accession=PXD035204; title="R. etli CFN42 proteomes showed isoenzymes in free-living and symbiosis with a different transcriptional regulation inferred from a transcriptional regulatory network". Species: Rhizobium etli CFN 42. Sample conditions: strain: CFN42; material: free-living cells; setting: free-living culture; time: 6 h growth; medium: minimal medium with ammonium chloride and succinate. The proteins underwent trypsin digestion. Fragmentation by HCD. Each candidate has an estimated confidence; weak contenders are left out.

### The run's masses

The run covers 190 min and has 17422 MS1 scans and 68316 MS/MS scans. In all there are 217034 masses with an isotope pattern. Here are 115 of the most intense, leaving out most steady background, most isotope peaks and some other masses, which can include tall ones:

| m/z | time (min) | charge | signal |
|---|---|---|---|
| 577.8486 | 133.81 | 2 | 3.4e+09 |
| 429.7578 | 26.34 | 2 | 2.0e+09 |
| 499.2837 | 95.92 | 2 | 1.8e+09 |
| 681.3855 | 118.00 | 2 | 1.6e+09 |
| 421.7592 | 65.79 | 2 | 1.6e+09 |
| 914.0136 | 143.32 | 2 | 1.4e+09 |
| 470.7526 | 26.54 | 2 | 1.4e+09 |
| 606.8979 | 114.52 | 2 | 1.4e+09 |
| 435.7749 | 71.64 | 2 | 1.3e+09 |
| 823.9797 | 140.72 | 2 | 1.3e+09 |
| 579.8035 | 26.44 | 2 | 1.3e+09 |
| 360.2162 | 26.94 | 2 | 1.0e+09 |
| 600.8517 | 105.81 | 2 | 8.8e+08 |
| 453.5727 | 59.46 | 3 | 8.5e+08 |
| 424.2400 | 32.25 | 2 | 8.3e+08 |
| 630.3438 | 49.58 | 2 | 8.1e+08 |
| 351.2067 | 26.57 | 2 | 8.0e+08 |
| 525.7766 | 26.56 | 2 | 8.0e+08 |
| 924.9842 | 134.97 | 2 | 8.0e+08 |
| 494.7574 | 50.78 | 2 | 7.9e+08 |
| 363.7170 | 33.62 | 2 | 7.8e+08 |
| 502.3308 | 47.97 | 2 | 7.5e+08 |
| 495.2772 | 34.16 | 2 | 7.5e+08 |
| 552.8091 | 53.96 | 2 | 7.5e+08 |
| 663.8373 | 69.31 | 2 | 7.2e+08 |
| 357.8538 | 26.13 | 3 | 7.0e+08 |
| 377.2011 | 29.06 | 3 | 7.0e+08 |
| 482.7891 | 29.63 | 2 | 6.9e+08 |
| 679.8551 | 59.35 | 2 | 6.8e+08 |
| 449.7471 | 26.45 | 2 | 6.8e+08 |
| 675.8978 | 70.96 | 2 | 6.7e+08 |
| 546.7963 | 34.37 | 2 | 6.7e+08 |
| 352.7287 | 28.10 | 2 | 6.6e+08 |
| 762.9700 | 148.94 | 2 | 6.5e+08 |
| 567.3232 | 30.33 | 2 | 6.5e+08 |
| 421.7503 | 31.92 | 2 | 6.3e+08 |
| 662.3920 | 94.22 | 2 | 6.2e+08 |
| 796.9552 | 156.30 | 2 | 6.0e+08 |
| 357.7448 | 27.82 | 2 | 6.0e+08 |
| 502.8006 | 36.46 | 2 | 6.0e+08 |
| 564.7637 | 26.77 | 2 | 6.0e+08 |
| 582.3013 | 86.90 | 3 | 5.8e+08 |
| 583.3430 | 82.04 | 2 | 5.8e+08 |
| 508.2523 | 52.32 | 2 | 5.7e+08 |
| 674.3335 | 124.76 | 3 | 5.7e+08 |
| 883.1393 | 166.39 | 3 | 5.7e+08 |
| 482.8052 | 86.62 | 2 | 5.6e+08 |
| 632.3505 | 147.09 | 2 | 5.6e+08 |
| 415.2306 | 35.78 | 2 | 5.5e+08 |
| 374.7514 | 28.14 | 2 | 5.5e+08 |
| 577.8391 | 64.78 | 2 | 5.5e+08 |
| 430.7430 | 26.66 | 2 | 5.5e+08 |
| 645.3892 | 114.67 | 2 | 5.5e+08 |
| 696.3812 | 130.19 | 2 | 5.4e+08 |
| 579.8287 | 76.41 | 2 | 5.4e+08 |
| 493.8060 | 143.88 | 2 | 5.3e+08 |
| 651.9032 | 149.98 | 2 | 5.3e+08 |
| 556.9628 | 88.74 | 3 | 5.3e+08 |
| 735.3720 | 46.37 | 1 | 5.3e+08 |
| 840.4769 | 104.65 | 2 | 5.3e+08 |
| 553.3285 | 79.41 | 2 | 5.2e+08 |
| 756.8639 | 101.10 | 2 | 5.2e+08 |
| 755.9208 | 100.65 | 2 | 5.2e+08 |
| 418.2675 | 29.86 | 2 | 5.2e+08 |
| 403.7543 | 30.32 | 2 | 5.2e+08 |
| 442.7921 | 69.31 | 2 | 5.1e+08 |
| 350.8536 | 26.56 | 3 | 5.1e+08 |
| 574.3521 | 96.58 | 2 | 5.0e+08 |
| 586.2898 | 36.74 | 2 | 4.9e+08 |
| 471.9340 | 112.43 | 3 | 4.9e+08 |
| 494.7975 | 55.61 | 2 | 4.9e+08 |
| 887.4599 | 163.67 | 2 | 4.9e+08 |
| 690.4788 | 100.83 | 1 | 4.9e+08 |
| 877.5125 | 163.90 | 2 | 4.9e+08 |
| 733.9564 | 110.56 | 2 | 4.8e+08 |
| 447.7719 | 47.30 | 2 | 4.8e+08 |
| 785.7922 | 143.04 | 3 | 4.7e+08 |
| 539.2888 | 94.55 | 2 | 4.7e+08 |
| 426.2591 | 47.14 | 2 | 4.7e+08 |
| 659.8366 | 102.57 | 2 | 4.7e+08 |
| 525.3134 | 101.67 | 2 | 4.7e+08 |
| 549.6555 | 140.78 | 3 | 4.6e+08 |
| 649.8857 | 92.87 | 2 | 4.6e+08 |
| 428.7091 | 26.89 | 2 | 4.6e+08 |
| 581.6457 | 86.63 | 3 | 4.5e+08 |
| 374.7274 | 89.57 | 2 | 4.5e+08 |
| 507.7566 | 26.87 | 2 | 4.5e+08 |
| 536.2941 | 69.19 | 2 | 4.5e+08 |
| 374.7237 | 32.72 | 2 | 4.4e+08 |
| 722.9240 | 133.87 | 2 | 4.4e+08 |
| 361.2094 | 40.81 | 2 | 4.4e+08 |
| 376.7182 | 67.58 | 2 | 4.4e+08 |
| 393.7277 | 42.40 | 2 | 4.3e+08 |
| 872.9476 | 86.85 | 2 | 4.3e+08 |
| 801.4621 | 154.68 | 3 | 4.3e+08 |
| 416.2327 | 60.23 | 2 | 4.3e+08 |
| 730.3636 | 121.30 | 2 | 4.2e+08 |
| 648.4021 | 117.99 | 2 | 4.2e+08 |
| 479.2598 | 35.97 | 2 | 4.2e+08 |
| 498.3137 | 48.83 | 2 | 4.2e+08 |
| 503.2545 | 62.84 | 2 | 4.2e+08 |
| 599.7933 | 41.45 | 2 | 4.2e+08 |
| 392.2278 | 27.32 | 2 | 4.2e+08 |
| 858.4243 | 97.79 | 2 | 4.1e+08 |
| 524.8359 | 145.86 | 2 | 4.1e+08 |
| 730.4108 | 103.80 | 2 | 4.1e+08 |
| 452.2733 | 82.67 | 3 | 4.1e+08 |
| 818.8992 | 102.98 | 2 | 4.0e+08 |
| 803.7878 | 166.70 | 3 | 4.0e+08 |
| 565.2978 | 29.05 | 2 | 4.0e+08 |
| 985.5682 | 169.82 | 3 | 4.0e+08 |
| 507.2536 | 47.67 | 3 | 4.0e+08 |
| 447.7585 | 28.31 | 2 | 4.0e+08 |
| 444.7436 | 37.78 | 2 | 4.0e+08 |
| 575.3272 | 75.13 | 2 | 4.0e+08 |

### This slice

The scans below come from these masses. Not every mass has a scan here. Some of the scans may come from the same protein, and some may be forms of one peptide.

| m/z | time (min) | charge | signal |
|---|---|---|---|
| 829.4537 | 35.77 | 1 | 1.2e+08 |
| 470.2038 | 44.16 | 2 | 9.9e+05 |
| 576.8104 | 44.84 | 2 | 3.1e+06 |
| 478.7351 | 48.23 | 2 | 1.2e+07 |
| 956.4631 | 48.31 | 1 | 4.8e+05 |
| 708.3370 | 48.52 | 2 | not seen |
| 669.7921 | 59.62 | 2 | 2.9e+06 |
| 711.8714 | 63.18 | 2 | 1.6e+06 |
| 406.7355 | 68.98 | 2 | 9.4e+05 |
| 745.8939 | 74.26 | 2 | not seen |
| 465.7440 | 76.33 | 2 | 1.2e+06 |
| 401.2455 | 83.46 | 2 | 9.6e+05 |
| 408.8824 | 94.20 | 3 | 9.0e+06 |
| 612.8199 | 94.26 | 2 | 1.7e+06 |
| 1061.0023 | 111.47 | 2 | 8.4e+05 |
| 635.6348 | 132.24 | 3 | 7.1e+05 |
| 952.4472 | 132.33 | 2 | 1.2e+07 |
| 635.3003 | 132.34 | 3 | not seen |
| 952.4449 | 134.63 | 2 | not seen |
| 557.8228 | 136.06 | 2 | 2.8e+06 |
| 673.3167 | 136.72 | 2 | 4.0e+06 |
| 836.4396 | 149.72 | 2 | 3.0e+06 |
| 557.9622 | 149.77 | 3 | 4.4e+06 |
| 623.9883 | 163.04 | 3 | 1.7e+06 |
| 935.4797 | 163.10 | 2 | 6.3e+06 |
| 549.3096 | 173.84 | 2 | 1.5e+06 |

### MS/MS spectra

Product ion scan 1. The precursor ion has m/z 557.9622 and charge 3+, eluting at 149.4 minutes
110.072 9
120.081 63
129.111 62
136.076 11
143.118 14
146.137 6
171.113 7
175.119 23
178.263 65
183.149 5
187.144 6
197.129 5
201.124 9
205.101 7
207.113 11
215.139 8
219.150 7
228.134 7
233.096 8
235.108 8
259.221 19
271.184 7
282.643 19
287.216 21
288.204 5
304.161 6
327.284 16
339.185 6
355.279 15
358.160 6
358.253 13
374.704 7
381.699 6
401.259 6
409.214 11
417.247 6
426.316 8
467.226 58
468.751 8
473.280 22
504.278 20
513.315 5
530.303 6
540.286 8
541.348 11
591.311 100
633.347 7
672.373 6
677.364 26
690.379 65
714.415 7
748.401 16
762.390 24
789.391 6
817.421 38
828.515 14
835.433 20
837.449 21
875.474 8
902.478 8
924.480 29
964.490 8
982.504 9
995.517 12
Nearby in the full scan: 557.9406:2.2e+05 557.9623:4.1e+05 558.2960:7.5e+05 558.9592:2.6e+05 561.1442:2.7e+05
Likeliest peptide: HTDIPLASFVSSIER
Conf.: 99%
Source protein: Probable potassium transport system protein Kup 1 (kup1, Q2KBW4)
Assigned peaks: 110.07 is immonium H | 120.08 is immonium F | 175.12 is y1+ | 201.12 is int. SI | 207.11 is int. SF-CO | 235.11 is int. SF | 282.64 is b5++ | 304.16 is y2+ | 339.19 is b6++ | 374.70 is b7++ | 409.21 is b8-H2O++ | 417.25 is y3+ | 467.23 is b4+ | 504.28 is y4+ | 591.31 is y5+ | 672.37 is y6-H2O+ | 677.36 is b6+ | 690.38 is y6+ | 748.40 is b7+ | 817.42 is b8-H2O+ | 835.43 is b8+ | 837.45 is y7+ | 924.48 is y8+ | 964.49 is b9-H2O+ | 982.50 is b9+ | 995.52 is y9+

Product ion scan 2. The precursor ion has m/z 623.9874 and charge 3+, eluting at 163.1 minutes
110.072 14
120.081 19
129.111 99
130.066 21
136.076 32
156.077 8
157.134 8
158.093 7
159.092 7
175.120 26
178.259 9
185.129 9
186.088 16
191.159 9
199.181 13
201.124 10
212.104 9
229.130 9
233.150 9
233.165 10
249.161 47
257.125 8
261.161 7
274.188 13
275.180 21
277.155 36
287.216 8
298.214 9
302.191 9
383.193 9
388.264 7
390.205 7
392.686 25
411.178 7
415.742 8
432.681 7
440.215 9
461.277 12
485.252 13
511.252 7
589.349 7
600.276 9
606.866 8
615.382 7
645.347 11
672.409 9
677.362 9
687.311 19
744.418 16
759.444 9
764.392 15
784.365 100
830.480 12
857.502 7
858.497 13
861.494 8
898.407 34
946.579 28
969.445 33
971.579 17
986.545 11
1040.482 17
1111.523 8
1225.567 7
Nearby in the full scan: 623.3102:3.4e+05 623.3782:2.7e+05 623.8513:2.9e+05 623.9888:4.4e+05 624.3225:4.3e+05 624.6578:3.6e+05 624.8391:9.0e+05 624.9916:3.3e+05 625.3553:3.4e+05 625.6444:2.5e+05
Likeliest peptide: LYIALANAAANPSDYFR
Conf.: 99%
Source protein: Probable potassium transport system protein Kup 1 (kup1, Q2KBW4)
Assigned peaks: 120.08 is immonium F | 136.08 is immonium Y | 157.13 is int. IA-CO | 158.09 is y1-NH3+ | 175.12 is y1+ | 185.13 is int. IA | 186.09 is int. AN | 212.10 is int. NP | 249.16 is a2+ | 257.13 is int. ANA | 277.16 is b2+ | 298.21 is int. IAL | 392.69 is y6++ | 461.28 is b4+ | 485.25 is y3+ | 600.28 is y4+ | 687.31 is y5+ | 759.44 is b7+ | 784.37 is y6+ | 830.48 is b8+ | 898.41 is y7+ | 969.45 is y8+ | 1040.48 is y9+ | 1111.52 is y10+ | 1225.57 is y11+

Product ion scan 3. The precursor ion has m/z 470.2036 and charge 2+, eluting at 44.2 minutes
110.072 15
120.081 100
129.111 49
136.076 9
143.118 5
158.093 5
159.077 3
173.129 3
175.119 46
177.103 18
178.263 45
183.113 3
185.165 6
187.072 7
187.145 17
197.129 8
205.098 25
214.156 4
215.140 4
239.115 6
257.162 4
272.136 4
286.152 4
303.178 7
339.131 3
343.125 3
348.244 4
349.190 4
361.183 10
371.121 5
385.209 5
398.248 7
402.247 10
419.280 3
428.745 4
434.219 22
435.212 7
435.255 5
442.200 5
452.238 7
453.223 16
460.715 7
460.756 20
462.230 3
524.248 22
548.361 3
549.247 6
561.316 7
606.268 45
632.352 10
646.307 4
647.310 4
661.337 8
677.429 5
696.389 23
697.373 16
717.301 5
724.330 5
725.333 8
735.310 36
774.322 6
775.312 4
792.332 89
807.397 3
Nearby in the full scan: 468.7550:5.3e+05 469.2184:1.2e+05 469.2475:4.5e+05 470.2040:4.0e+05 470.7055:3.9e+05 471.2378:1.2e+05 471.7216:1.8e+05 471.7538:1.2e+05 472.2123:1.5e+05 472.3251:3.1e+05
Likeliest peptide: FGEGDMQR
Conf.: 99%
Source protein: Probable monooxygenase protein (RHE_CH02034, Q2K8L8)
Assigned peaks: 120.08 is immonium F | 158.09 is y1-NH3+ | 159.08 is int. GE-CO | 175.12 is y1+ | 177.10 is a2+ | 187.07 is int. GE | 205.10 is b2+ | 286.15 is y2-NH3+ | 303.18 is y2+ | 434.22 is y3+ | 549.25 is y4+ | 606.27 is y5+ | 717.30 is y6-H2O+ | 735.31 is y6+ | 774.32 is y7-H2O+ | 775.31 is y7-NH3+ | 792.33 is y7+

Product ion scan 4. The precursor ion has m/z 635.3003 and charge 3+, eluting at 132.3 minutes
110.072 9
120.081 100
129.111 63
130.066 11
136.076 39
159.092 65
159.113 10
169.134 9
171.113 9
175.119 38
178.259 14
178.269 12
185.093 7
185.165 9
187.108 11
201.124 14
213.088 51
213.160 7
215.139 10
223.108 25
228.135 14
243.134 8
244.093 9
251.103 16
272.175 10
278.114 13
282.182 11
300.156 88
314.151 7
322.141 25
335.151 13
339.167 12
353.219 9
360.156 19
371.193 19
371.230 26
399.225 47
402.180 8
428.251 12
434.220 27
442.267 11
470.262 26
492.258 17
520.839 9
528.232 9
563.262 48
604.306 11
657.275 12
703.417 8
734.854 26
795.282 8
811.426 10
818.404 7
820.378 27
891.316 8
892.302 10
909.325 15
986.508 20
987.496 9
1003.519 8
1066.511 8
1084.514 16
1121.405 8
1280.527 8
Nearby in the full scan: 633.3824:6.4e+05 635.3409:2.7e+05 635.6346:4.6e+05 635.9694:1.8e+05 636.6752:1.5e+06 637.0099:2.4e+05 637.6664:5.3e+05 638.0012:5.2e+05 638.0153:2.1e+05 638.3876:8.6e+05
Likeliest peptide: LSVQPVTDDEWAEVC[Carbamidomethyl]R
Conf.: 99%
Source protein: Hypothetical conserved protein (RHE_CH03900, Q2K3E0)
Assigned peaks: 159.09 is immonium W | 175.12 is y1+ | 201.12 is b2+ | 282.18 is b3-H2O+ | 300.16 is int. AEV | 335.15 is y2+ | 402.18 is y6-NH3++ | 428.25 is b4+ | 434.22 is y3+ | 528.23 is int. PVTDD | 563.26 is y4+ | 657.28 is int. PVTDDE | 820.38 is y6+ | 1066.51 is b10-H2O+ | 1084.51 is b10+ | 1280.53 is y10+

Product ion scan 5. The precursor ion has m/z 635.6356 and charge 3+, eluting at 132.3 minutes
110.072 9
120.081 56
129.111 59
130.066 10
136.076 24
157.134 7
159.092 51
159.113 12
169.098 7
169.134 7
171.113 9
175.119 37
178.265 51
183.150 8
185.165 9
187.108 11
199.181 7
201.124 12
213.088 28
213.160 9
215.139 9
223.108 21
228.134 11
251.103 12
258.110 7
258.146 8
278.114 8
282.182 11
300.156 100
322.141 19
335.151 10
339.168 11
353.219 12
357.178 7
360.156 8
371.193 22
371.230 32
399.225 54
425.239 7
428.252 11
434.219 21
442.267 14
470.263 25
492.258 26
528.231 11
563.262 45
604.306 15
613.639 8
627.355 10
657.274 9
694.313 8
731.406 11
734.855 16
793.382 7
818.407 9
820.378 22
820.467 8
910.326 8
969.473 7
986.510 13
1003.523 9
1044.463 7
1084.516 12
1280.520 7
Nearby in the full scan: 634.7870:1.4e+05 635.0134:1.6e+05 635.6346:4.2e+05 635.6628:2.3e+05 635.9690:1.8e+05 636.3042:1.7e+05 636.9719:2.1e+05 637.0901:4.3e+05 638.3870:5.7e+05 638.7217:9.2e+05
Likeliest peptide: LSVQPVTDDEWAEVC[Carbamidomethyl]R as its M+1 isotope
Conf.: 99%
Source protein: Hypothetical conserved protein (RHE_CH03900, Q2K3E0)
Assigned peaks: 159.09 is immonium W | 175.12 is y1+ | 201.12 is b2+ | 282.18 is b3-H2O+ | 300.16 is int. AEV | 335.15 is y2+ | 428.25 is b4+ | 434.22 is y3+ | 528.23 is int. PVTDD | 563.26 is y4+ | 657.27 is int. PVTDDE | 820.38 is y6+ | 1084.52 is b10+ | 1280.52 is y10+

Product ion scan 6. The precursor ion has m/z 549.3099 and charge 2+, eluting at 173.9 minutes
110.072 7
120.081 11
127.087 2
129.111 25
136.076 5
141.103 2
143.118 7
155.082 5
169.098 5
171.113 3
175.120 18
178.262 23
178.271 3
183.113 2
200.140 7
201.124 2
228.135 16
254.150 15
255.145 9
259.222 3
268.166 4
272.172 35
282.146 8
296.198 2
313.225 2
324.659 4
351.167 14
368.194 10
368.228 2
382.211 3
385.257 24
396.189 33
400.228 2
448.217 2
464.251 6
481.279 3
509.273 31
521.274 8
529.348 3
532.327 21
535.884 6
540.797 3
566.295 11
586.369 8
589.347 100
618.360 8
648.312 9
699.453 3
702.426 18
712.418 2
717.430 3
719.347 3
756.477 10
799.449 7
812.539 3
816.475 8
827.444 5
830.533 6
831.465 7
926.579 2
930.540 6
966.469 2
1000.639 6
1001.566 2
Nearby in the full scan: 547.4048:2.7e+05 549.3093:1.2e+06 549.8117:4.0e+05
Likeliest peptide: [Gln->pyro-Glu]-QGINLGFLPR
Conf.: 99%
Source protein: Probable potassium transport system protein Kup 1 (kup1, Q2KBW4) (or a close relative)
Assigned peaks: 120.08 is immonium F | 143.12 is int. GI-CO | 171.11 is int. GI | 175.12 is y1+ | 200.14 is int. IN-CO | 228.14 is int. IN | 254.15 is a3+ | 255.15 is y2-NH3+ | 272.17 is y2+ | 282.15 is b3+ | 368.19 is a4+ | 368.23 is y3-NH3+ | 385.26 is y3+ | 396.19 is b4+ | 400.23 is y7-NH3++ | 481.28 is a5+ | 509.27 is b5+ | 532.33 is y4+ | 540.80 is parent-NH3++ | 566.30 is b6+ | 589.35 is y5+ | 702.43 is y6+ | 799.45 is y7-NH3+ | 816.48 is y7+

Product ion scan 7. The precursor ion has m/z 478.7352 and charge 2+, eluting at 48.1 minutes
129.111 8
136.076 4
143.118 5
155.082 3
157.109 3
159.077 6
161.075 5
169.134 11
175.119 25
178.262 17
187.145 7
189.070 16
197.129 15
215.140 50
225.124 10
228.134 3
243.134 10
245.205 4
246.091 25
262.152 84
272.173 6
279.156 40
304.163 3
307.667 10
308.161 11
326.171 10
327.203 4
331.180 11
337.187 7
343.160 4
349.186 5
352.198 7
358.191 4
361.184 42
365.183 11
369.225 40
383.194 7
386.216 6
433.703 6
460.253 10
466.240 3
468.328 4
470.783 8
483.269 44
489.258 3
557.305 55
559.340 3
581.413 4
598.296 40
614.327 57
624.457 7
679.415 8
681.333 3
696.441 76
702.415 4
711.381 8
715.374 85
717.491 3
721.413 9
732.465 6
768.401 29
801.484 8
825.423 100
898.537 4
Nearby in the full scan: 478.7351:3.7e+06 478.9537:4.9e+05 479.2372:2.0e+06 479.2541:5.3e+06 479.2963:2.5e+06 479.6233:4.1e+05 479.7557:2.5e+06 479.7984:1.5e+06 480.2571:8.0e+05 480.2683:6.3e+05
Likeliest peptide: MGGLDNPPR
Conf.: 99%
Source protein: Hypothetical conserved protein (RHE_CH03900, Q2K3E0)
Assigned peaks: 157.11 is y1-H2O+ | 161.08 is a2+ | 175.12 is y1+ | 189.07 is b2+ | 228.13 is int. GGL | 246.09 is b3+ | 272.17 is y2+ | 343.16 is int. LDN | 352.20 is y3-NH3+ | 369.23 is y3+ | 466.24 is y4-NH3+ | 483.27 is y4+ | 598.30 is y5+ | 711.38 is y6+ | 768.40 is y7+ | 825.42 is y8+

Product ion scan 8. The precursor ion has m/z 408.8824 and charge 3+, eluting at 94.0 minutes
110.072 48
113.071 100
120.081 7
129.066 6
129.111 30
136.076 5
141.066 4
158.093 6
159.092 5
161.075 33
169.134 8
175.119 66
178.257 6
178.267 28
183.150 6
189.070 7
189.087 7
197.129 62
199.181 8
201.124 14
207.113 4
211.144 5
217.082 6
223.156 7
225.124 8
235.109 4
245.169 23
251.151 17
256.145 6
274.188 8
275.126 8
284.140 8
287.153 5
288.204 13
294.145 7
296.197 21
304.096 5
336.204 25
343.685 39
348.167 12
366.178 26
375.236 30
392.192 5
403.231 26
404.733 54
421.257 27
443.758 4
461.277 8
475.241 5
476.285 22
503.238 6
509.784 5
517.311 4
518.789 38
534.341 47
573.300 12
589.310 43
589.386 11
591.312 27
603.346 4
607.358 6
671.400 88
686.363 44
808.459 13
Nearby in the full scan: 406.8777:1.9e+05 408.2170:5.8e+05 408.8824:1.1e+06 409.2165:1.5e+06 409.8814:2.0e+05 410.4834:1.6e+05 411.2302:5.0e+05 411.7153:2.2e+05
Likeliest peptide: GMDLHHLFVR
Conf.: 99%
Source protein: Probable acetyltransferase protein (RHE_CH01217, Q2KAW4)
Assigned peaks: 110.07 is immonium H | 120.08 is immonium F | 158.09 is y1-NH3+ | 161.08 is a2+ | 175.12 is y1+ | 189.07 is b2+ | 274.19 is y2+ | 304.10 is b3+ | 336.20 is y5++ | 366.18 is int. DLH | 404.73 is y6++ | 421.26 is y3+ | 461.28 is y7++ | 503.24 is int. DLHH | 509.78 is y8-H2O++ | 517.31 is y4-NH3+ | 518.79 is y8++ | 534.34 is y4+ | 671.40 is y5+ | 808.46 is y6+

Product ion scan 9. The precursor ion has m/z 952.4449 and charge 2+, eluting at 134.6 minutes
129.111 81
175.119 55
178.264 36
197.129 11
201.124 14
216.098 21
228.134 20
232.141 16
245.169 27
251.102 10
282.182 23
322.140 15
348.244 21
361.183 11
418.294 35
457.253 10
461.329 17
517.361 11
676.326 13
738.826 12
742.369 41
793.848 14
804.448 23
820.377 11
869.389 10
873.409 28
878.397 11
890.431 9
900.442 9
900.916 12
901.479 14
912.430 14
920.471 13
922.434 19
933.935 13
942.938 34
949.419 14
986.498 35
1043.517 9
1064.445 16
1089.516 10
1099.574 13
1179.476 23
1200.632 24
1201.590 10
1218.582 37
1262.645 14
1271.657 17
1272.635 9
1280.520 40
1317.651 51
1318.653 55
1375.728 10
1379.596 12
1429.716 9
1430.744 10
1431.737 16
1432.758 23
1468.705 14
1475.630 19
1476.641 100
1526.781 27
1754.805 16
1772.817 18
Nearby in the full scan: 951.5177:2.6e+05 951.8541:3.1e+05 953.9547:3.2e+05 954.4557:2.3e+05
The same neutral mass as scan 4, in a different charge state, but 2 min later. The peaks in common include scan 4's b2+, y1+, y6+ and y10+.
Likeliest peptide: LSVQPVTDDEWAEVC[Carbamidomethyl]R
Conf.: 99%
Source protein: Hypothetical conserved protein (RHE_CH03900, Q2K3E0)
Assigned peaks: 175.12 is y1+ | 201.12 is b2+ | 282.18 is b3-H2O+ | 738.83 is y12++ | 793.85 is y13-H2O++ | 820.38 is y6+ | 949.42 is y7+ | 1064.45 is y8+ | 1179.48 is y9+ | 1280.52 is y10+ | 1379.60 is y11+ | 1476.64 is y12+

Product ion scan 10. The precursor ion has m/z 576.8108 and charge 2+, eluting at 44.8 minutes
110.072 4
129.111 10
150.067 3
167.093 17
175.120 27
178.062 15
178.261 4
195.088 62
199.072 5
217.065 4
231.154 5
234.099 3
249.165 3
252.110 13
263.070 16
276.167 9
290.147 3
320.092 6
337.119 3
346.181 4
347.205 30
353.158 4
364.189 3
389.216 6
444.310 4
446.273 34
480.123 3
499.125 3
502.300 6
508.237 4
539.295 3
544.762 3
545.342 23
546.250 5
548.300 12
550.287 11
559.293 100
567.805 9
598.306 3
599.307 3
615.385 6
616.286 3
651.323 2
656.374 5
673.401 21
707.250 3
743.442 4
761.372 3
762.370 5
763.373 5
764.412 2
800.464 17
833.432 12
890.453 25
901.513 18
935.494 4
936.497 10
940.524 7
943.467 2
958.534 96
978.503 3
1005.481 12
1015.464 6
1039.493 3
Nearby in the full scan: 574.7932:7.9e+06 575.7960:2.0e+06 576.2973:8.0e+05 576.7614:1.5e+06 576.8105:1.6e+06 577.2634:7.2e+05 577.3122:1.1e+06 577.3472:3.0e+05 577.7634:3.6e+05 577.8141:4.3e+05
Likeliest peptide: GHGTGQLLVDR
Conf.: 99%
Source protein: Probable acetyltransferase protein (RHE_CH01217, Q2KAW4)
Assigned peaks: 110.07 is immonium H | 167.09 is a2+ | 175.12 is y1+ | 195.09 is b2+ | 234.10 is b3-H2O+ | 252.11 is b3+ | 290.15 is y2+ | 353.16 is b4+ | 389.22 is y3+ | 502.30 is y4+ | 539.30 is y10-H2O++ | 548.30 is y10++ | 567.81 is parent-H2O++ | 615.39 is y5+ | 651.32 is b7+ | 743.44 is y6+ | 764.41 is b8+ | 800.46 is y7+ | 901.51 is y8+ | 940.52 is y9-H2O+ | 958.53 is y9+ | 978.50 is b10+
Likely also present: M[Oxidation]DGC[Carbamidomethyl]QVVATR (2+, m/z 576.76): 263.07 is b2+ | 276.17 is y2+ | 320.09 is b3+ | 347.21 is y3+ | 446.27 is y4+ | 480.12 is b4+ | 545.34 is y5+ | 673.40 is y6+ | 707.25 is b6+ | 833.43 is y7+ | 890.45 is y8+ | 1005.48 is y9+

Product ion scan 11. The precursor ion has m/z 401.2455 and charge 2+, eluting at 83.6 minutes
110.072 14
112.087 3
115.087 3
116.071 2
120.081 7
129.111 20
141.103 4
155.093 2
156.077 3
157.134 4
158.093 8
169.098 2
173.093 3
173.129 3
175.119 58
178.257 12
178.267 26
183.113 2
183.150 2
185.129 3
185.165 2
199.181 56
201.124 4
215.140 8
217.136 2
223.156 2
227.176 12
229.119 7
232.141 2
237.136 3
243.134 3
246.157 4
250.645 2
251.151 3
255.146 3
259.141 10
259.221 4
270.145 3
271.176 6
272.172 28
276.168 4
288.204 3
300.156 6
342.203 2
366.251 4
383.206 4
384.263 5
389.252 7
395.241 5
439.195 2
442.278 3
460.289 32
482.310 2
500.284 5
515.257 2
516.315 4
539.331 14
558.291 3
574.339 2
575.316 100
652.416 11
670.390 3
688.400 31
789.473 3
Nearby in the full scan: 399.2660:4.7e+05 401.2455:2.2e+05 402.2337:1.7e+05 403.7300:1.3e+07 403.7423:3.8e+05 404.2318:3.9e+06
Likeliest peptide: LLDALTR
Conf.: 99%
Source protein: Probable monooxygenase protein (RHE_CH02034, Q2K8L8)
Assigned peaks: 112.09 is immonium R-NH3 | 157.13 is int. AL-CO | 158.09 is y1-NH3+ | 175.12 is y1+ | 185.13 is int. AL | 199.18 is a2+ | 201.12 is int. LD-CO | 215.14 is int. LT | 227.18 is b2+ | 229.12 is int. LD | 259.14 is y2-NH3+ | 276.17 is y2+ | 300.16 is int. LDA | 342.20 is b3+ | 389.25 is y3+ | 442.28 is y4-H2O+ | 460.29 is y4+ | 558.29 is y5-NH3+ | 575.32 is y5+ | 670.39 is y6-H2O+ | 688.40 is y6+

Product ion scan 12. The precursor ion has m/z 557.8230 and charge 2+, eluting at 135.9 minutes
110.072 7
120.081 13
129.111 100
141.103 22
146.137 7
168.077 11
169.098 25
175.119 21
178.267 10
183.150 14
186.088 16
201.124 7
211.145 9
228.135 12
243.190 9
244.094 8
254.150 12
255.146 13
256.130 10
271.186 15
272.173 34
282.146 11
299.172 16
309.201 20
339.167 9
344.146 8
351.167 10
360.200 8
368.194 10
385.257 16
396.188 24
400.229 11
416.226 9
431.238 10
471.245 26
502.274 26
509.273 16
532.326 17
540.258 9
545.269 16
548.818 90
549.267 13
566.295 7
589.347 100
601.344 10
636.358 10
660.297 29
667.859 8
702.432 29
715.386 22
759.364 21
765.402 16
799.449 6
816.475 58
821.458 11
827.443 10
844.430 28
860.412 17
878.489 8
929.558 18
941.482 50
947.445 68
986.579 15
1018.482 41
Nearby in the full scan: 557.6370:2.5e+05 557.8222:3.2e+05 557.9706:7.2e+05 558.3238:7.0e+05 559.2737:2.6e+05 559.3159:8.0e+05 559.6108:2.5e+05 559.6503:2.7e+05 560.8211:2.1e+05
Compared with scan 6, the neutral mass is about 17.03 Da heavier. The peaks in common include that scan's y1+, y2+, y3+, y4+, y5+, y6+ and y7+. Shifted by that mass: scan 6's b3+ to 299.17.
Likeliest peptide: QGINLGFLPR
Conf.: 99%
Source protein: Probable potassium transport system protein Kup 1 (kup1, Q2KBW4) (or a close relative)
Assigned peaks: 120.08 is immonium F | 168.08 is b2-H2O+ | 175.12 is y1+ | 183.15 is int. LP-CO | 186.09 is b2+ | 211.15 is int. LP | 228.14 is int. IN | 255.15 is y2-NH3+ | 272.17 is y2+ | 282.15 is b3-NH3+ | 299.17 is b3+ | 385.26 is y3+ | 396.19 is b4-NH3+ | 400.23 is y7-NH3++ | 509.27 is b5-NH3+ | 532.33 is y4+ | 548.82 is parent-H2O++ | 566.30 is b6-NH3+ | 589.35 is y5+ | 702.43 is y6+ | 799.45 is y7-NH3+ | 816.48 is y7+ | 929.56 is y8+ | 986.58 is y9+

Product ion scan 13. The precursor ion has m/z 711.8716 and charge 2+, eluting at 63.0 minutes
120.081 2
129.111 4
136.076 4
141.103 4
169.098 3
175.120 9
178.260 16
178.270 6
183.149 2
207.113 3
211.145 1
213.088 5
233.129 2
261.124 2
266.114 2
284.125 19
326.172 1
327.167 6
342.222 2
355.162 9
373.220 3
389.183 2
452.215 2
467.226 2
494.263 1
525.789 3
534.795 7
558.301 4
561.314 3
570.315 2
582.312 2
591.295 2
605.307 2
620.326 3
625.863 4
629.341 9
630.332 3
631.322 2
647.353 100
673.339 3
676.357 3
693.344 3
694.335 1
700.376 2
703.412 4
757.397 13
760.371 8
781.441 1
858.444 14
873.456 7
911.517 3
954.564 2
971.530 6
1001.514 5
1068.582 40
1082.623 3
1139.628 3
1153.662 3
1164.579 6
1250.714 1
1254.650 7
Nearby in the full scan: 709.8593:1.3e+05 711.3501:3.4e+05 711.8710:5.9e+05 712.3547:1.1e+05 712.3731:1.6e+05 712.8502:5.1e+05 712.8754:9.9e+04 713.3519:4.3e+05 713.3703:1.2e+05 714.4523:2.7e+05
Likeliest peptide: APDAPLTGAAGQPTR
Conf.: 99%
Source protein: Probable monooxygenase protein (RHE_CH02034, Q2K8L8)
Assigned peaks: 141.10 is a2+ | 169.10 is b2+ | 175.12 is y1+ | 183.15 is int. PL-CO | 211.15 is int. PL | 213.09 is int. PD | 266.11 is b3-H2O+ | 284.13 is b3+ | 327.17 is a4+ | 355.16 is b4+ | 373.22 is y3+ | 452.22 is b5+ | 494.26 is int. PDAPL | 525.79 is y11-H2O++ | 534.80 is y11++ | 558.30 is y5+ | 561.31 is y12-H2O++ | 570.32 is y12++ | 629.34 is y6+ | 676.36 is y14++ | 700.38 is y7+ | 757.40 is y8+ | 858.44 is y9+ | 971.53 is y10+ | 1068.58 is y11+ | 1139.63 is y12+ | 1254.65 is y13+

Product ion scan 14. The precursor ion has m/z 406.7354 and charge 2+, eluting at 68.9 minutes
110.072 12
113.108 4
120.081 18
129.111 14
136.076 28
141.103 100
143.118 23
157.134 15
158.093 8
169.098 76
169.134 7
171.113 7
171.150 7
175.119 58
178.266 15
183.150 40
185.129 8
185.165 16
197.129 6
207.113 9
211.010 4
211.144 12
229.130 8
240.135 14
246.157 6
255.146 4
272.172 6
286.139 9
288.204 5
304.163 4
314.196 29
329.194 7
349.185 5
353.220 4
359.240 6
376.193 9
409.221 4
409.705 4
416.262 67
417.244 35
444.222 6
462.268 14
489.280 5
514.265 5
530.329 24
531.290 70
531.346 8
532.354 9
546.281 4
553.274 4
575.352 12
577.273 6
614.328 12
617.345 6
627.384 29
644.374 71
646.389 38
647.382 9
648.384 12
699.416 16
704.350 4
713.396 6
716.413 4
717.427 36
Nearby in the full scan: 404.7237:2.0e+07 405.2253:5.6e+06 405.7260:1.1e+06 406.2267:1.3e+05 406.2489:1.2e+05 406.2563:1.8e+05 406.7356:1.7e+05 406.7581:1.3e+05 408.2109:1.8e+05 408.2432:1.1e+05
Likeliest peptide: AVPEGAIR
Conf.: 55%
Lower-ranked matches: VPAEAGLR (prob. 10%)
More than one peptide fits the precursor and some of the fragments.
Assigned peaks for the first candidate: 143.12 is a2+ | 158.09 is y1-NH3+ | 171.11 is b2+ | 175.12 is y1+ | 288.20 is y2+ | 359.24 is y3+ | 416.26 is y4+

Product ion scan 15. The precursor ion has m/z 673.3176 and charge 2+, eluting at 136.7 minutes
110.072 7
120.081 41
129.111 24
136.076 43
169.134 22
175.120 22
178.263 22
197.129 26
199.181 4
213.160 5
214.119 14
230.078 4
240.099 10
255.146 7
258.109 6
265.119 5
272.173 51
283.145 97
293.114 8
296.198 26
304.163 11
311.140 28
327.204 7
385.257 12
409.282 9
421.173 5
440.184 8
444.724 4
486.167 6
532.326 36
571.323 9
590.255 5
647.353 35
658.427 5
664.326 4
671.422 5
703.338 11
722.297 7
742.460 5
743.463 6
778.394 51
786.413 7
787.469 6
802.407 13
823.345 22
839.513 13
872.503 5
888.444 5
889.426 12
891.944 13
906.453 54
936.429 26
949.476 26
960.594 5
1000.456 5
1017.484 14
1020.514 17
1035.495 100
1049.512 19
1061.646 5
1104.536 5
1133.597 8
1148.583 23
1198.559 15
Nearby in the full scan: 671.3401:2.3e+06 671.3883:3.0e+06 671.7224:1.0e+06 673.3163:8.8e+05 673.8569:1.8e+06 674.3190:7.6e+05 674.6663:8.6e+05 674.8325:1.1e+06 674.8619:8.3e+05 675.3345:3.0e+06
Likeliest peptide: FYEQMDFIPR
Conf.: 99%
Source protein: Probable acetyltransferase protein (RHE_CH01217, Q2KAW4)
Assigned peaks: 120.08 is immonium F | 136.08 is immonium Y | 175.12 is y1+ | 240.10 is int. EQ-H2O | 255.15 is y2-NH3+ | 258.11 is int. EQ | 265.12 is int. YE-CO | 272.17 is y2+ | 283.15 is a2+ | 293.11 is int. YE | 311.14 is b2+ | 385.26 is y3+ | 421.17 is int. YEQ | 440.18 is b3+ | 444.72 is y7-H2O++ | 532.33 is y4+ | 647.35 is y5+ | 778.39 is y6+ | 888.44 is y7-H2O+ | 889.43 is y7-NH3+ | 906.45 is y7+ | 1017.48 is y8-H2O+ | 1035.50 is y8+ | 1198.56 is y9+

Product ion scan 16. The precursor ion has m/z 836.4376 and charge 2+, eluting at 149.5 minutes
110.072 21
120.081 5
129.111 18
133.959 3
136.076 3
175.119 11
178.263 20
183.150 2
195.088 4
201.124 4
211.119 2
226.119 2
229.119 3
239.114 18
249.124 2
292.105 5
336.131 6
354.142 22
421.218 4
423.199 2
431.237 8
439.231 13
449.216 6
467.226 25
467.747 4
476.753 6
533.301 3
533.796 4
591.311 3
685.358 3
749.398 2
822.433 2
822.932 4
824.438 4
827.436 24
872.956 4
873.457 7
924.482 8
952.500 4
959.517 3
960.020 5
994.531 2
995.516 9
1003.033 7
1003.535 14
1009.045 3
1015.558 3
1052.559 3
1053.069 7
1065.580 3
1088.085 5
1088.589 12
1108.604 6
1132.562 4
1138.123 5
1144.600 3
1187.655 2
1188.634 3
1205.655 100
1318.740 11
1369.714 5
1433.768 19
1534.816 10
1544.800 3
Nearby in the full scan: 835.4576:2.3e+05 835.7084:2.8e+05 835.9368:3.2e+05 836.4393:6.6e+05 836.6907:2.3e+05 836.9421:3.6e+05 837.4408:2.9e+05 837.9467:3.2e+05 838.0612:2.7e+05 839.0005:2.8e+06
Same neutral mass as scan 1, at another charge and at about the same time. Shared peaks include that scan's b4+, y1+, y5+, y8+ and y9+.
Likeliest peptide: HTDIPLASFVSSIER
Conf.: 99%
Source protein: Probable potassium transport system protein Kup 1 (kup1, Q2KBW4)
Assigned peaks: 110.07 is immonium H | 120.08 is immonium F | 175.12 is y1+ | 201.12 is int. SI | 211.12 is a2+ | 229.12 is int. DI | 239.11 is b2+ | 336.13 is b3-H2O+ | 354.14 is b3+ | 439.23 is a4+ | 449.22 is b4-H2O+ | 467.23 is b4+ | 591.31 is y5+ | 827.44 is parent-H2O++ | 924.48 is y8+ | 995.52 is y9+ | 1108.60 is y10+ | 1187.66 is y11-H2O+ | 1188.63 is y11-NH3+ | 1205.66 is y11+ | 1318.74 is y12+ | 1433.77 is y13+ | 1534.82 is y14+

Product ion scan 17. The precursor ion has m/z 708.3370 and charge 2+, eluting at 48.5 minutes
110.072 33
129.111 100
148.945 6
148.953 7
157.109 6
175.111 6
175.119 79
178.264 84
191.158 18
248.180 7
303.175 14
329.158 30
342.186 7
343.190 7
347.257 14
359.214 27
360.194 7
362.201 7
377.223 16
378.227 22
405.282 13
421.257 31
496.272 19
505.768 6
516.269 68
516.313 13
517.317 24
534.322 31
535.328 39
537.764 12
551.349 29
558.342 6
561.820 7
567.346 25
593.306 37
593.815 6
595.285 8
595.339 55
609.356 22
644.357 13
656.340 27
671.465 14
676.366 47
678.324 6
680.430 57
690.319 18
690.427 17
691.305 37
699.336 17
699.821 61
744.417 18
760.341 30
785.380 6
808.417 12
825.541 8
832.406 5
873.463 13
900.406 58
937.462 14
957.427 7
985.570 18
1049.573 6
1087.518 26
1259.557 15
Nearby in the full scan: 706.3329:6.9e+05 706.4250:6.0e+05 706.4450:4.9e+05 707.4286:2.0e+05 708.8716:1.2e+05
Likeliest peptide: RGDLVDEDGHFR
Conf.: 99%
Source protein: Probable monooxygenase protein (RHE_CH02034, Q2K8L8)
Assigned peaks: 110.07 is immonium H | 157.11 is y1-H2O+ | 175.12 is y1+ | 329.16 is b3+ | 516.27 is y4+ | 656.34 is b6+ | 699.34 is parent-H2O++ | 699.82 is parent-NH3++ | 760.34 is y6+ | 785.38 is b7+ | 900.41 is b8+ | 957.43 is b9+ | 1087.52 is y9+ | 1259.56 is y11+

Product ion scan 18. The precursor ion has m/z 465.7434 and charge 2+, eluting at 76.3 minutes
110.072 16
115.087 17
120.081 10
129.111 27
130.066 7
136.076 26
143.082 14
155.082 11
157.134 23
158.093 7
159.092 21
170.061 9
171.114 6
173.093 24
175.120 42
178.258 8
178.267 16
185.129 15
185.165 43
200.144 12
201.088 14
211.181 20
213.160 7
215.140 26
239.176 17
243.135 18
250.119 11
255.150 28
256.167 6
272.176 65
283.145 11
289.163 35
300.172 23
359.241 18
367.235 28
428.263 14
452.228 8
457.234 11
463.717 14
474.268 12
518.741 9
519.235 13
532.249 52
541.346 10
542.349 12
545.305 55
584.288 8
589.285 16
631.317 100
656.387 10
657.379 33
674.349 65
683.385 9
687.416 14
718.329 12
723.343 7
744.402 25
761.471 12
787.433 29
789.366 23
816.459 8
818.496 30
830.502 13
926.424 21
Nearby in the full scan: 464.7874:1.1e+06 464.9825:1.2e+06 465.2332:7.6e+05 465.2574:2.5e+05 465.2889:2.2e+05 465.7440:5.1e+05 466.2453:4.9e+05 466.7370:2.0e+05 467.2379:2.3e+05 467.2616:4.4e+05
Likeliest peptide: WLVGADGGR
Conf.: 99%
Source protein: Probable monooxygenase protein (RHE_CH02034, Q2K8L8)
Assigned peaks: 158.09 is y1-NH3+ | 159.09 is immonium W | 175.12 is y1+ | 272.18 is a2+ | 289.16 is y3+ | 300.17 is b2+ | 457.23 is parent-NH3++ | 532.25 is y6+ | 631.32 is y7+ | 744.40 is y8+
Likely also present: VIAENYLQHAEHYNR (4+, m/z 464.98): 213.16 is b2+ | 452.23 is y3+ | 589.29 is y4+ | 718.33 is y5+ | 789.37 is y6+ | 926.42 is y7+

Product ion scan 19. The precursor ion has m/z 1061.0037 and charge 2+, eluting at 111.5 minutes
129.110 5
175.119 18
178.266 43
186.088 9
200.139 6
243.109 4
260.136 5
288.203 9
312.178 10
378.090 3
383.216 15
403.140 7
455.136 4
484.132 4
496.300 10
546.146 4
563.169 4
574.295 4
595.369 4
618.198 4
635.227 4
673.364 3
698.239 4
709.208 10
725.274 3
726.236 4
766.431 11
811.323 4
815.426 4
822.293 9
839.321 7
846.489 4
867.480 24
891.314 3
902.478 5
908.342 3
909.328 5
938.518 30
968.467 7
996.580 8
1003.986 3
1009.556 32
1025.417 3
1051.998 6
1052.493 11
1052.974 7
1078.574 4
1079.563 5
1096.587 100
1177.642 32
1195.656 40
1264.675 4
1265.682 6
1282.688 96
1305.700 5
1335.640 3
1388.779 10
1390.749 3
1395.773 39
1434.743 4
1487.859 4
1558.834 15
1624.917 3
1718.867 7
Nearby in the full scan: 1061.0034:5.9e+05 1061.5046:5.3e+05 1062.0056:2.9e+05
Likeliest peptide: NAGC[Carbamidomethyl]C[Carbamidomethyl]YLSVSAATGNVLAHR
Conf.: 99%
Source protein: Probable acetyltransferase protein (RHE_CH01217, Q2KAW4)
Assigned peaks: 175.12 is y1+ | 186.09 is b2+ | 243.11 is b3+ | 312.18 is y2+ | 378.09 is int. GC[Carbamidomethyl]C[Carbamidomethyl] | 383.22 is y3+ | 403.14 is b4+ | 484.13 is int. C[Carbamidomethyl]C[Carbamidomethyl]Y | 496.30 is y4+ | 546.15 is b5-NH3+ | 563.17 is b5+ | 595.37 is y5+ | 698.24 is a6+ | 709.21 is b6-NH3+ | 726.24 is b6+ | 766.43 is y7+ | 811.32 is a7+ | 822.29 is b7-NH3+ | 839.32 is b7+ | 867.48 is y8+ | 908.34 is b8-H2O+ | 909.33 is b8-NH3+ | 938.52 is y9+ | 968.47 is y18++ | 1003.99 is y19++ | 1009.56 is y10+ | 1025.42 is b9+ | 1052.00 is parent-H2O++ | 1052.49 is parent-NH3++ | 1078.57 is y11-H2O+ | 1079.56 is y11-NH3+ | 1096.59 is y11+ | 1177.64 is y12-H2O+ | 1195.66 is y12+ | 1264.68 is y13-H2O+ | 1265.68 is y13-H2O+ isotope | 1282.69 is y13+ | 1395.77 is y14+ | 1558.83 is y15+ | 1718.87 is y16+

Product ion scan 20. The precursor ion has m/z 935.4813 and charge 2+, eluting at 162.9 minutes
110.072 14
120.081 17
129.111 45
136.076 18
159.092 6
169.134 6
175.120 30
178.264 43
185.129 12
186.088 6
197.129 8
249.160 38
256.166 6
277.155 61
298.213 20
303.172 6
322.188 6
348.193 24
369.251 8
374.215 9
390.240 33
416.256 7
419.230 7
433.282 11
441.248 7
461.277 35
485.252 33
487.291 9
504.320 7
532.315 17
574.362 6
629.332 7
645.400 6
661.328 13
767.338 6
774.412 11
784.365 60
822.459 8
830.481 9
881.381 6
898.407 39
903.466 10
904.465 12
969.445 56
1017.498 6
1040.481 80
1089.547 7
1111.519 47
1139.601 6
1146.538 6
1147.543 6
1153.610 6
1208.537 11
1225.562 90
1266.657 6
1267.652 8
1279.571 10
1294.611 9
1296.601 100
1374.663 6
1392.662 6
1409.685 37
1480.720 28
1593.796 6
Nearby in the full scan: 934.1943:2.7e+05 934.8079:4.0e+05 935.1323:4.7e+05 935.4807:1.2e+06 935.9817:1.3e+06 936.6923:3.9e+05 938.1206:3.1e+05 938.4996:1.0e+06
The same neutral mass as scan 2, at another charge and at about the same time. Recurring here: that scan's y1+, y3+, y6+, y7+, y8+, y9+, y10+ and y11+.
Likeliest peptide: LYIALANAAANPSDYFR
Conf.: 99%
Source protein: Probable potassium transport system protein Kup 1 (kup1, Q2KBW4)
Assigned peaks: 120.08 is immonium F | 136.08 is immonium Y | 175.12 is y1+ | 185.13 is int. IA | 186.09 is int. AN | 249.16 is a2+ | 256.17 is int. ALA | 277.16 is b2+ | 298.21 is int. IAL | 322.19 is y2+ | 348.19 is int. YIA | 369.25 is int. IALA | 390.24 is b3+ | 433.28 is a4+ | 461.28 is b4+ | 485.25 is y3+ | 574.36 is b5+ | 645.40 is b6+ | 767.34 is y6-NH3+ | 784.37 is y6+ | 830.48 is b8+ | 881.38 is y7-NH3+ | 898.41 is y7+ | 969.45 is y8+ | 1040.48 is y9+ | 1111.52 is y10+ | 1208.54 is y11-NH3+ | 1225.56 is y11+ | 1279.57 is y12-NH3+ | 1296.60 is y12+ | 1392.66 is y13-NH3+ | 1409.69 is y13+ | 1480.72 is y14+ | 1593.80 is y15+

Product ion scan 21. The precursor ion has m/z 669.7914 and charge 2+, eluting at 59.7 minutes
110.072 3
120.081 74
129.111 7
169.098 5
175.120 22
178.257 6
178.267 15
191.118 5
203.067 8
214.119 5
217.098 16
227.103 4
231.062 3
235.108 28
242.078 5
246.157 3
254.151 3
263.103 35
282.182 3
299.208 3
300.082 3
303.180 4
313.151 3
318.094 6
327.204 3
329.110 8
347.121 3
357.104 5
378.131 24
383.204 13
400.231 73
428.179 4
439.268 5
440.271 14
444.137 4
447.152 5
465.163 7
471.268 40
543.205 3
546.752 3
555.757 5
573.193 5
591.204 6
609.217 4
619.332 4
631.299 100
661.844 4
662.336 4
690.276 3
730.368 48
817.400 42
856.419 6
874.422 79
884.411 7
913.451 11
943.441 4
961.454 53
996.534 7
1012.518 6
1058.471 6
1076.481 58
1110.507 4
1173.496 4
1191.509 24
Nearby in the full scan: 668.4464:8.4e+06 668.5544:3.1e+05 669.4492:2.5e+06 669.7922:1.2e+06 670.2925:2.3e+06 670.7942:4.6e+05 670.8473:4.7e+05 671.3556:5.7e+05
Likeliest peptide: FDDSGSVC[Carbamidomethyl]APGAR
Conf.: 99%
Source protein: Probable creatinine amidohydrolase (Creatininase) protein (RHE_CH03624, Q2K457)
Assigned peaks: 120.08 is immonium F | 169.10 is int. AP | 175.12 is y1+ | 203.07 is int. DS | 231.06 is int. DD | 235.11 is a2+ | 246.16 is y2+ | 263.10 is b2+ | 300.08 is int. DDS-H2O | 303.18 is y3+ | 318.09 is int. DDS | 347.12 is int. DSGS | 378.13 is b3+ | 383.20 is y4-NH3+ | 400.23 is y4+ | 447.15 is b4-H2O+ | 465.16 is b4+ | 471.27 is y5+ | 591.20 is b6-H2O+ | 609.22 is b6+ | 631.30 is y6+ | 690.28 is b7-H2O+ | 730.37 is y7+ | 817.40 is y8+ | 856.42 is y9-H2O+ | 874.42 is y9+ | 943.44 is y10-H2O+ | 961.45 is y10+ | 1058.47 is y11-H2O+ | 1076.48 is y11+ | 1173.50 is y12-H2O+ | 1191.51 is y12+

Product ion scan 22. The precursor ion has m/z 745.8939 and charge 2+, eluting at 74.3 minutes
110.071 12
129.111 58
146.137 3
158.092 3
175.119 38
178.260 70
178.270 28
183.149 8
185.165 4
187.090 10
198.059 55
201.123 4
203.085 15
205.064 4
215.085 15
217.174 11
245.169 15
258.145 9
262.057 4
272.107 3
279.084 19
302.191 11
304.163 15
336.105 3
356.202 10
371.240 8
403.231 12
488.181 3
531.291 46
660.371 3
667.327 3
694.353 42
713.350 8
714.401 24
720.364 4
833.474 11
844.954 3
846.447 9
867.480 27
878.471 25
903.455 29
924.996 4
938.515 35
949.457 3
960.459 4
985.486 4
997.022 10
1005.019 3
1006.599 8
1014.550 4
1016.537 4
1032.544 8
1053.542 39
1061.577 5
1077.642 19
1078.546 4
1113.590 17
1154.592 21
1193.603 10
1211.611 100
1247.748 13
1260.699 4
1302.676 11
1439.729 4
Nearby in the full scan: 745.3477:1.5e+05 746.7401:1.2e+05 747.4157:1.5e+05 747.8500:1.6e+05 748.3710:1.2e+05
Likeliest peptide: not identified

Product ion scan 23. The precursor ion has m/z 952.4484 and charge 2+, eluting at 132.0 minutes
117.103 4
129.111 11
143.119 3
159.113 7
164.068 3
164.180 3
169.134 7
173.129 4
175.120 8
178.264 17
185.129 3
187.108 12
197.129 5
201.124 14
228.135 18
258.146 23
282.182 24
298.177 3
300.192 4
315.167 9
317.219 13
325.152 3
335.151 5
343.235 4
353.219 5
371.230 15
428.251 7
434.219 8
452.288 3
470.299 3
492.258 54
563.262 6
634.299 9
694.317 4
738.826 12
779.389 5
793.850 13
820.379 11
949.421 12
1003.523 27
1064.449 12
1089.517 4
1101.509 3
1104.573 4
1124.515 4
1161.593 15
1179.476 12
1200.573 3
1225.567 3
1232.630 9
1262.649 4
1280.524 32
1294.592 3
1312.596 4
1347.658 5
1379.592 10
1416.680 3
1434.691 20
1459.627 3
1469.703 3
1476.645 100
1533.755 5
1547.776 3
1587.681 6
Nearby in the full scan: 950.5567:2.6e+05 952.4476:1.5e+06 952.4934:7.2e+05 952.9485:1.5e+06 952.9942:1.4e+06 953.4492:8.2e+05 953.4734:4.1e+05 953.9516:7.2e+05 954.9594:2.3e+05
The same neutral mass as scan 4, at another charge and at about the same time. Shared peaks include scan 4's b2+, b4+, y1+, y2+, y3+, y4+, y6+ and y10+.
Likeliest peptide: LSVQPVTDDEWAEVC[Carbamidomethyl]R
Conf.: 99%
Source protein: Hypothetical conserved protein (RHE_CH03900, Q2K3E0)
Assigned peaks: 159.11 is int. SV-CO | 169.13 is int. PV-CO | 173.13 is a2+ | 175.12 is y1+ | 187.11 is int. SV | 197.13 is int. PV | 201.12 is b2+ | 228.14 is int. VQ | 282.18 is b3-H2O+ | 298.18 is int. PVT | 300.19 is b3+ | 315.17 is int. SVQ | 335.15 is y2+ | 428.25 is b4+ | 434.22 is y3+ | 563.26 is y4+ | 634.30 is y5+ | 738.83 is y12++ | 793.85 is y13-H2O++ | 820.38 is y6+ | 949.42 is y7+ | 1064.45 is y8+ | 1179.48 is y9+ | 1280.52 is y10+ | 1379.59 is y11+ | 1459.63 is y12-NH3+ | 1476.65 is y12+ | 1587.68 is y13-NH3+

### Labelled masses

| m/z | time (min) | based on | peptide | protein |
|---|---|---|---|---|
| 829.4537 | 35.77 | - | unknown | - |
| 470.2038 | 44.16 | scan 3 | FGEGDMQR | Probable monooxygenase protein (Q2K8L8) |
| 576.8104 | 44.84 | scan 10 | GHGTGQLLVDR | Probable acetyltransferase protein (Q2KAW4) |
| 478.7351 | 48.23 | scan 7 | MGGLDNPPR | Hypothetical conserved protein (Q2K3E0) |
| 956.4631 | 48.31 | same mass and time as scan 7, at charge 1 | MGGLDNPPR | Hypothetical conserved protein (Q2K3E0) |
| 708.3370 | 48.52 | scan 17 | RGDLVDEDGHFR | Probable monooxygenase protein (Q2K8L8) |
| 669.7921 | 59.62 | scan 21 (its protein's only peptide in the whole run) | FDDSGSVC[Carbamidomethyl]APGAR | Probable creatinine amidohydrolase (Creatininase) protein (Q2K457) (rests on one peptide) |
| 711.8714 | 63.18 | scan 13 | APDAPLTGAAGQPTR | Probable monooxygenase protein (Q2K8L8) |
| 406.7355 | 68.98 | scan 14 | AVPEGAIR (uncertain) | - |
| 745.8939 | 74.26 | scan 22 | unknown | - |
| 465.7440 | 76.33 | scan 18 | WLVGADGGR | Probable monooxygenase protein (Q2K8L8) |
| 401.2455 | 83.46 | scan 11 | LLDALTR | Probable monooxygenase protein (Q2K8L8) |
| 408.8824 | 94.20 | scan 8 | GMDLHHLFVR | Probable acetyltransferase protein (Q2KAW4) |
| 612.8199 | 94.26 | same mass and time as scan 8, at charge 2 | GMDLHHLFVR | Probable acetyltransferase protein (Q2KAW4) |
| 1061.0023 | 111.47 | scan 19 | NAGC[Carbamidomethyl]C[Carbamidomethyl]YLSVSAATGNVLAHR | Probable acetyltransferase protein (Q2KAW4) |
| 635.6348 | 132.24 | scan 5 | LSVQPVTDDEWAEVC[Carbamidomethyl]R as its M+1 isotope | Hypothetical conserved protein (Q2K3E0) |
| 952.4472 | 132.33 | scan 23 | LSVQPVTDDEWAEVC[Carbamidomethyl]R | Hypothetical conserved protein (Q2K3E0) |
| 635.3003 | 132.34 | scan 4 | LSVQPVTDDEWAEVC[Carbamidomethyl]R | Hypothetical conserved protein (Q2K3E0) |
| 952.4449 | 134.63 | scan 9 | LSVQPVTDDEWAEVC[Carbamidomethyl]R | Hypothetical conserved protein (Q2K3E0) |
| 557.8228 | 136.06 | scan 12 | QGINLGFLPR | kup1 (or a close relative) |
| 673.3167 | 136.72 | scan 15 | FYEQMDFIPR | Probable acetyltransferase protein (Q2KAW4) |
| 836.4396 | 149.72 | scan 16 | HTDIPLASFVSSIER | kup1 |
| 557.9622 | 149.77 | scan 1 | HTDIPLASFVSSIER | kup1 |
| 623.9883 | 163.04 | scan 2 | LYIALANAAANPSDYFR | kup1 |
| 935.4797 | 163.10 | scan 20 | LYIALANAAANPSDYFR | kup1 |
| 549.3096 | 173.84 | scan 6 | [Gln->pyro-Glu]-QGINLGFLPR | kup1 (or a close relative) |

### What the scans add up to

- Scans 1, 2, 6, 12, 16 and 20: 3 peptides of Probable potassium transport system protein Kup 1 (kup1, Q2KBW4). These scans cover residues 321-330, 460-474 and 601-617 of its 632 residues. 1 of the peptides could also come from a close relative.
- Scans 3, 11, 13, 17 and 18: 5 peptides of Probable monooxygenase protein (RHE_CH02034, Q2K8L8). These scans cover residues 162-170, 208-215, 351-357, 395-409 and 445-456 of its 504 residues.
- Scans 4, 5, 7, 9 and 23: 2 peptides of Hypothetical conserved protein (RHE_CH03900, Q2K3E0). These scans cover residues 119-143 of its 143 residues.
- Scans 8, 10, 15 and 19: 4 peptides of Probable acetyltransferase protein (RHE_CH01217, Q2KAW4). These scans cover residues 92-101, 106-116 and 123-152 of its 164 residues.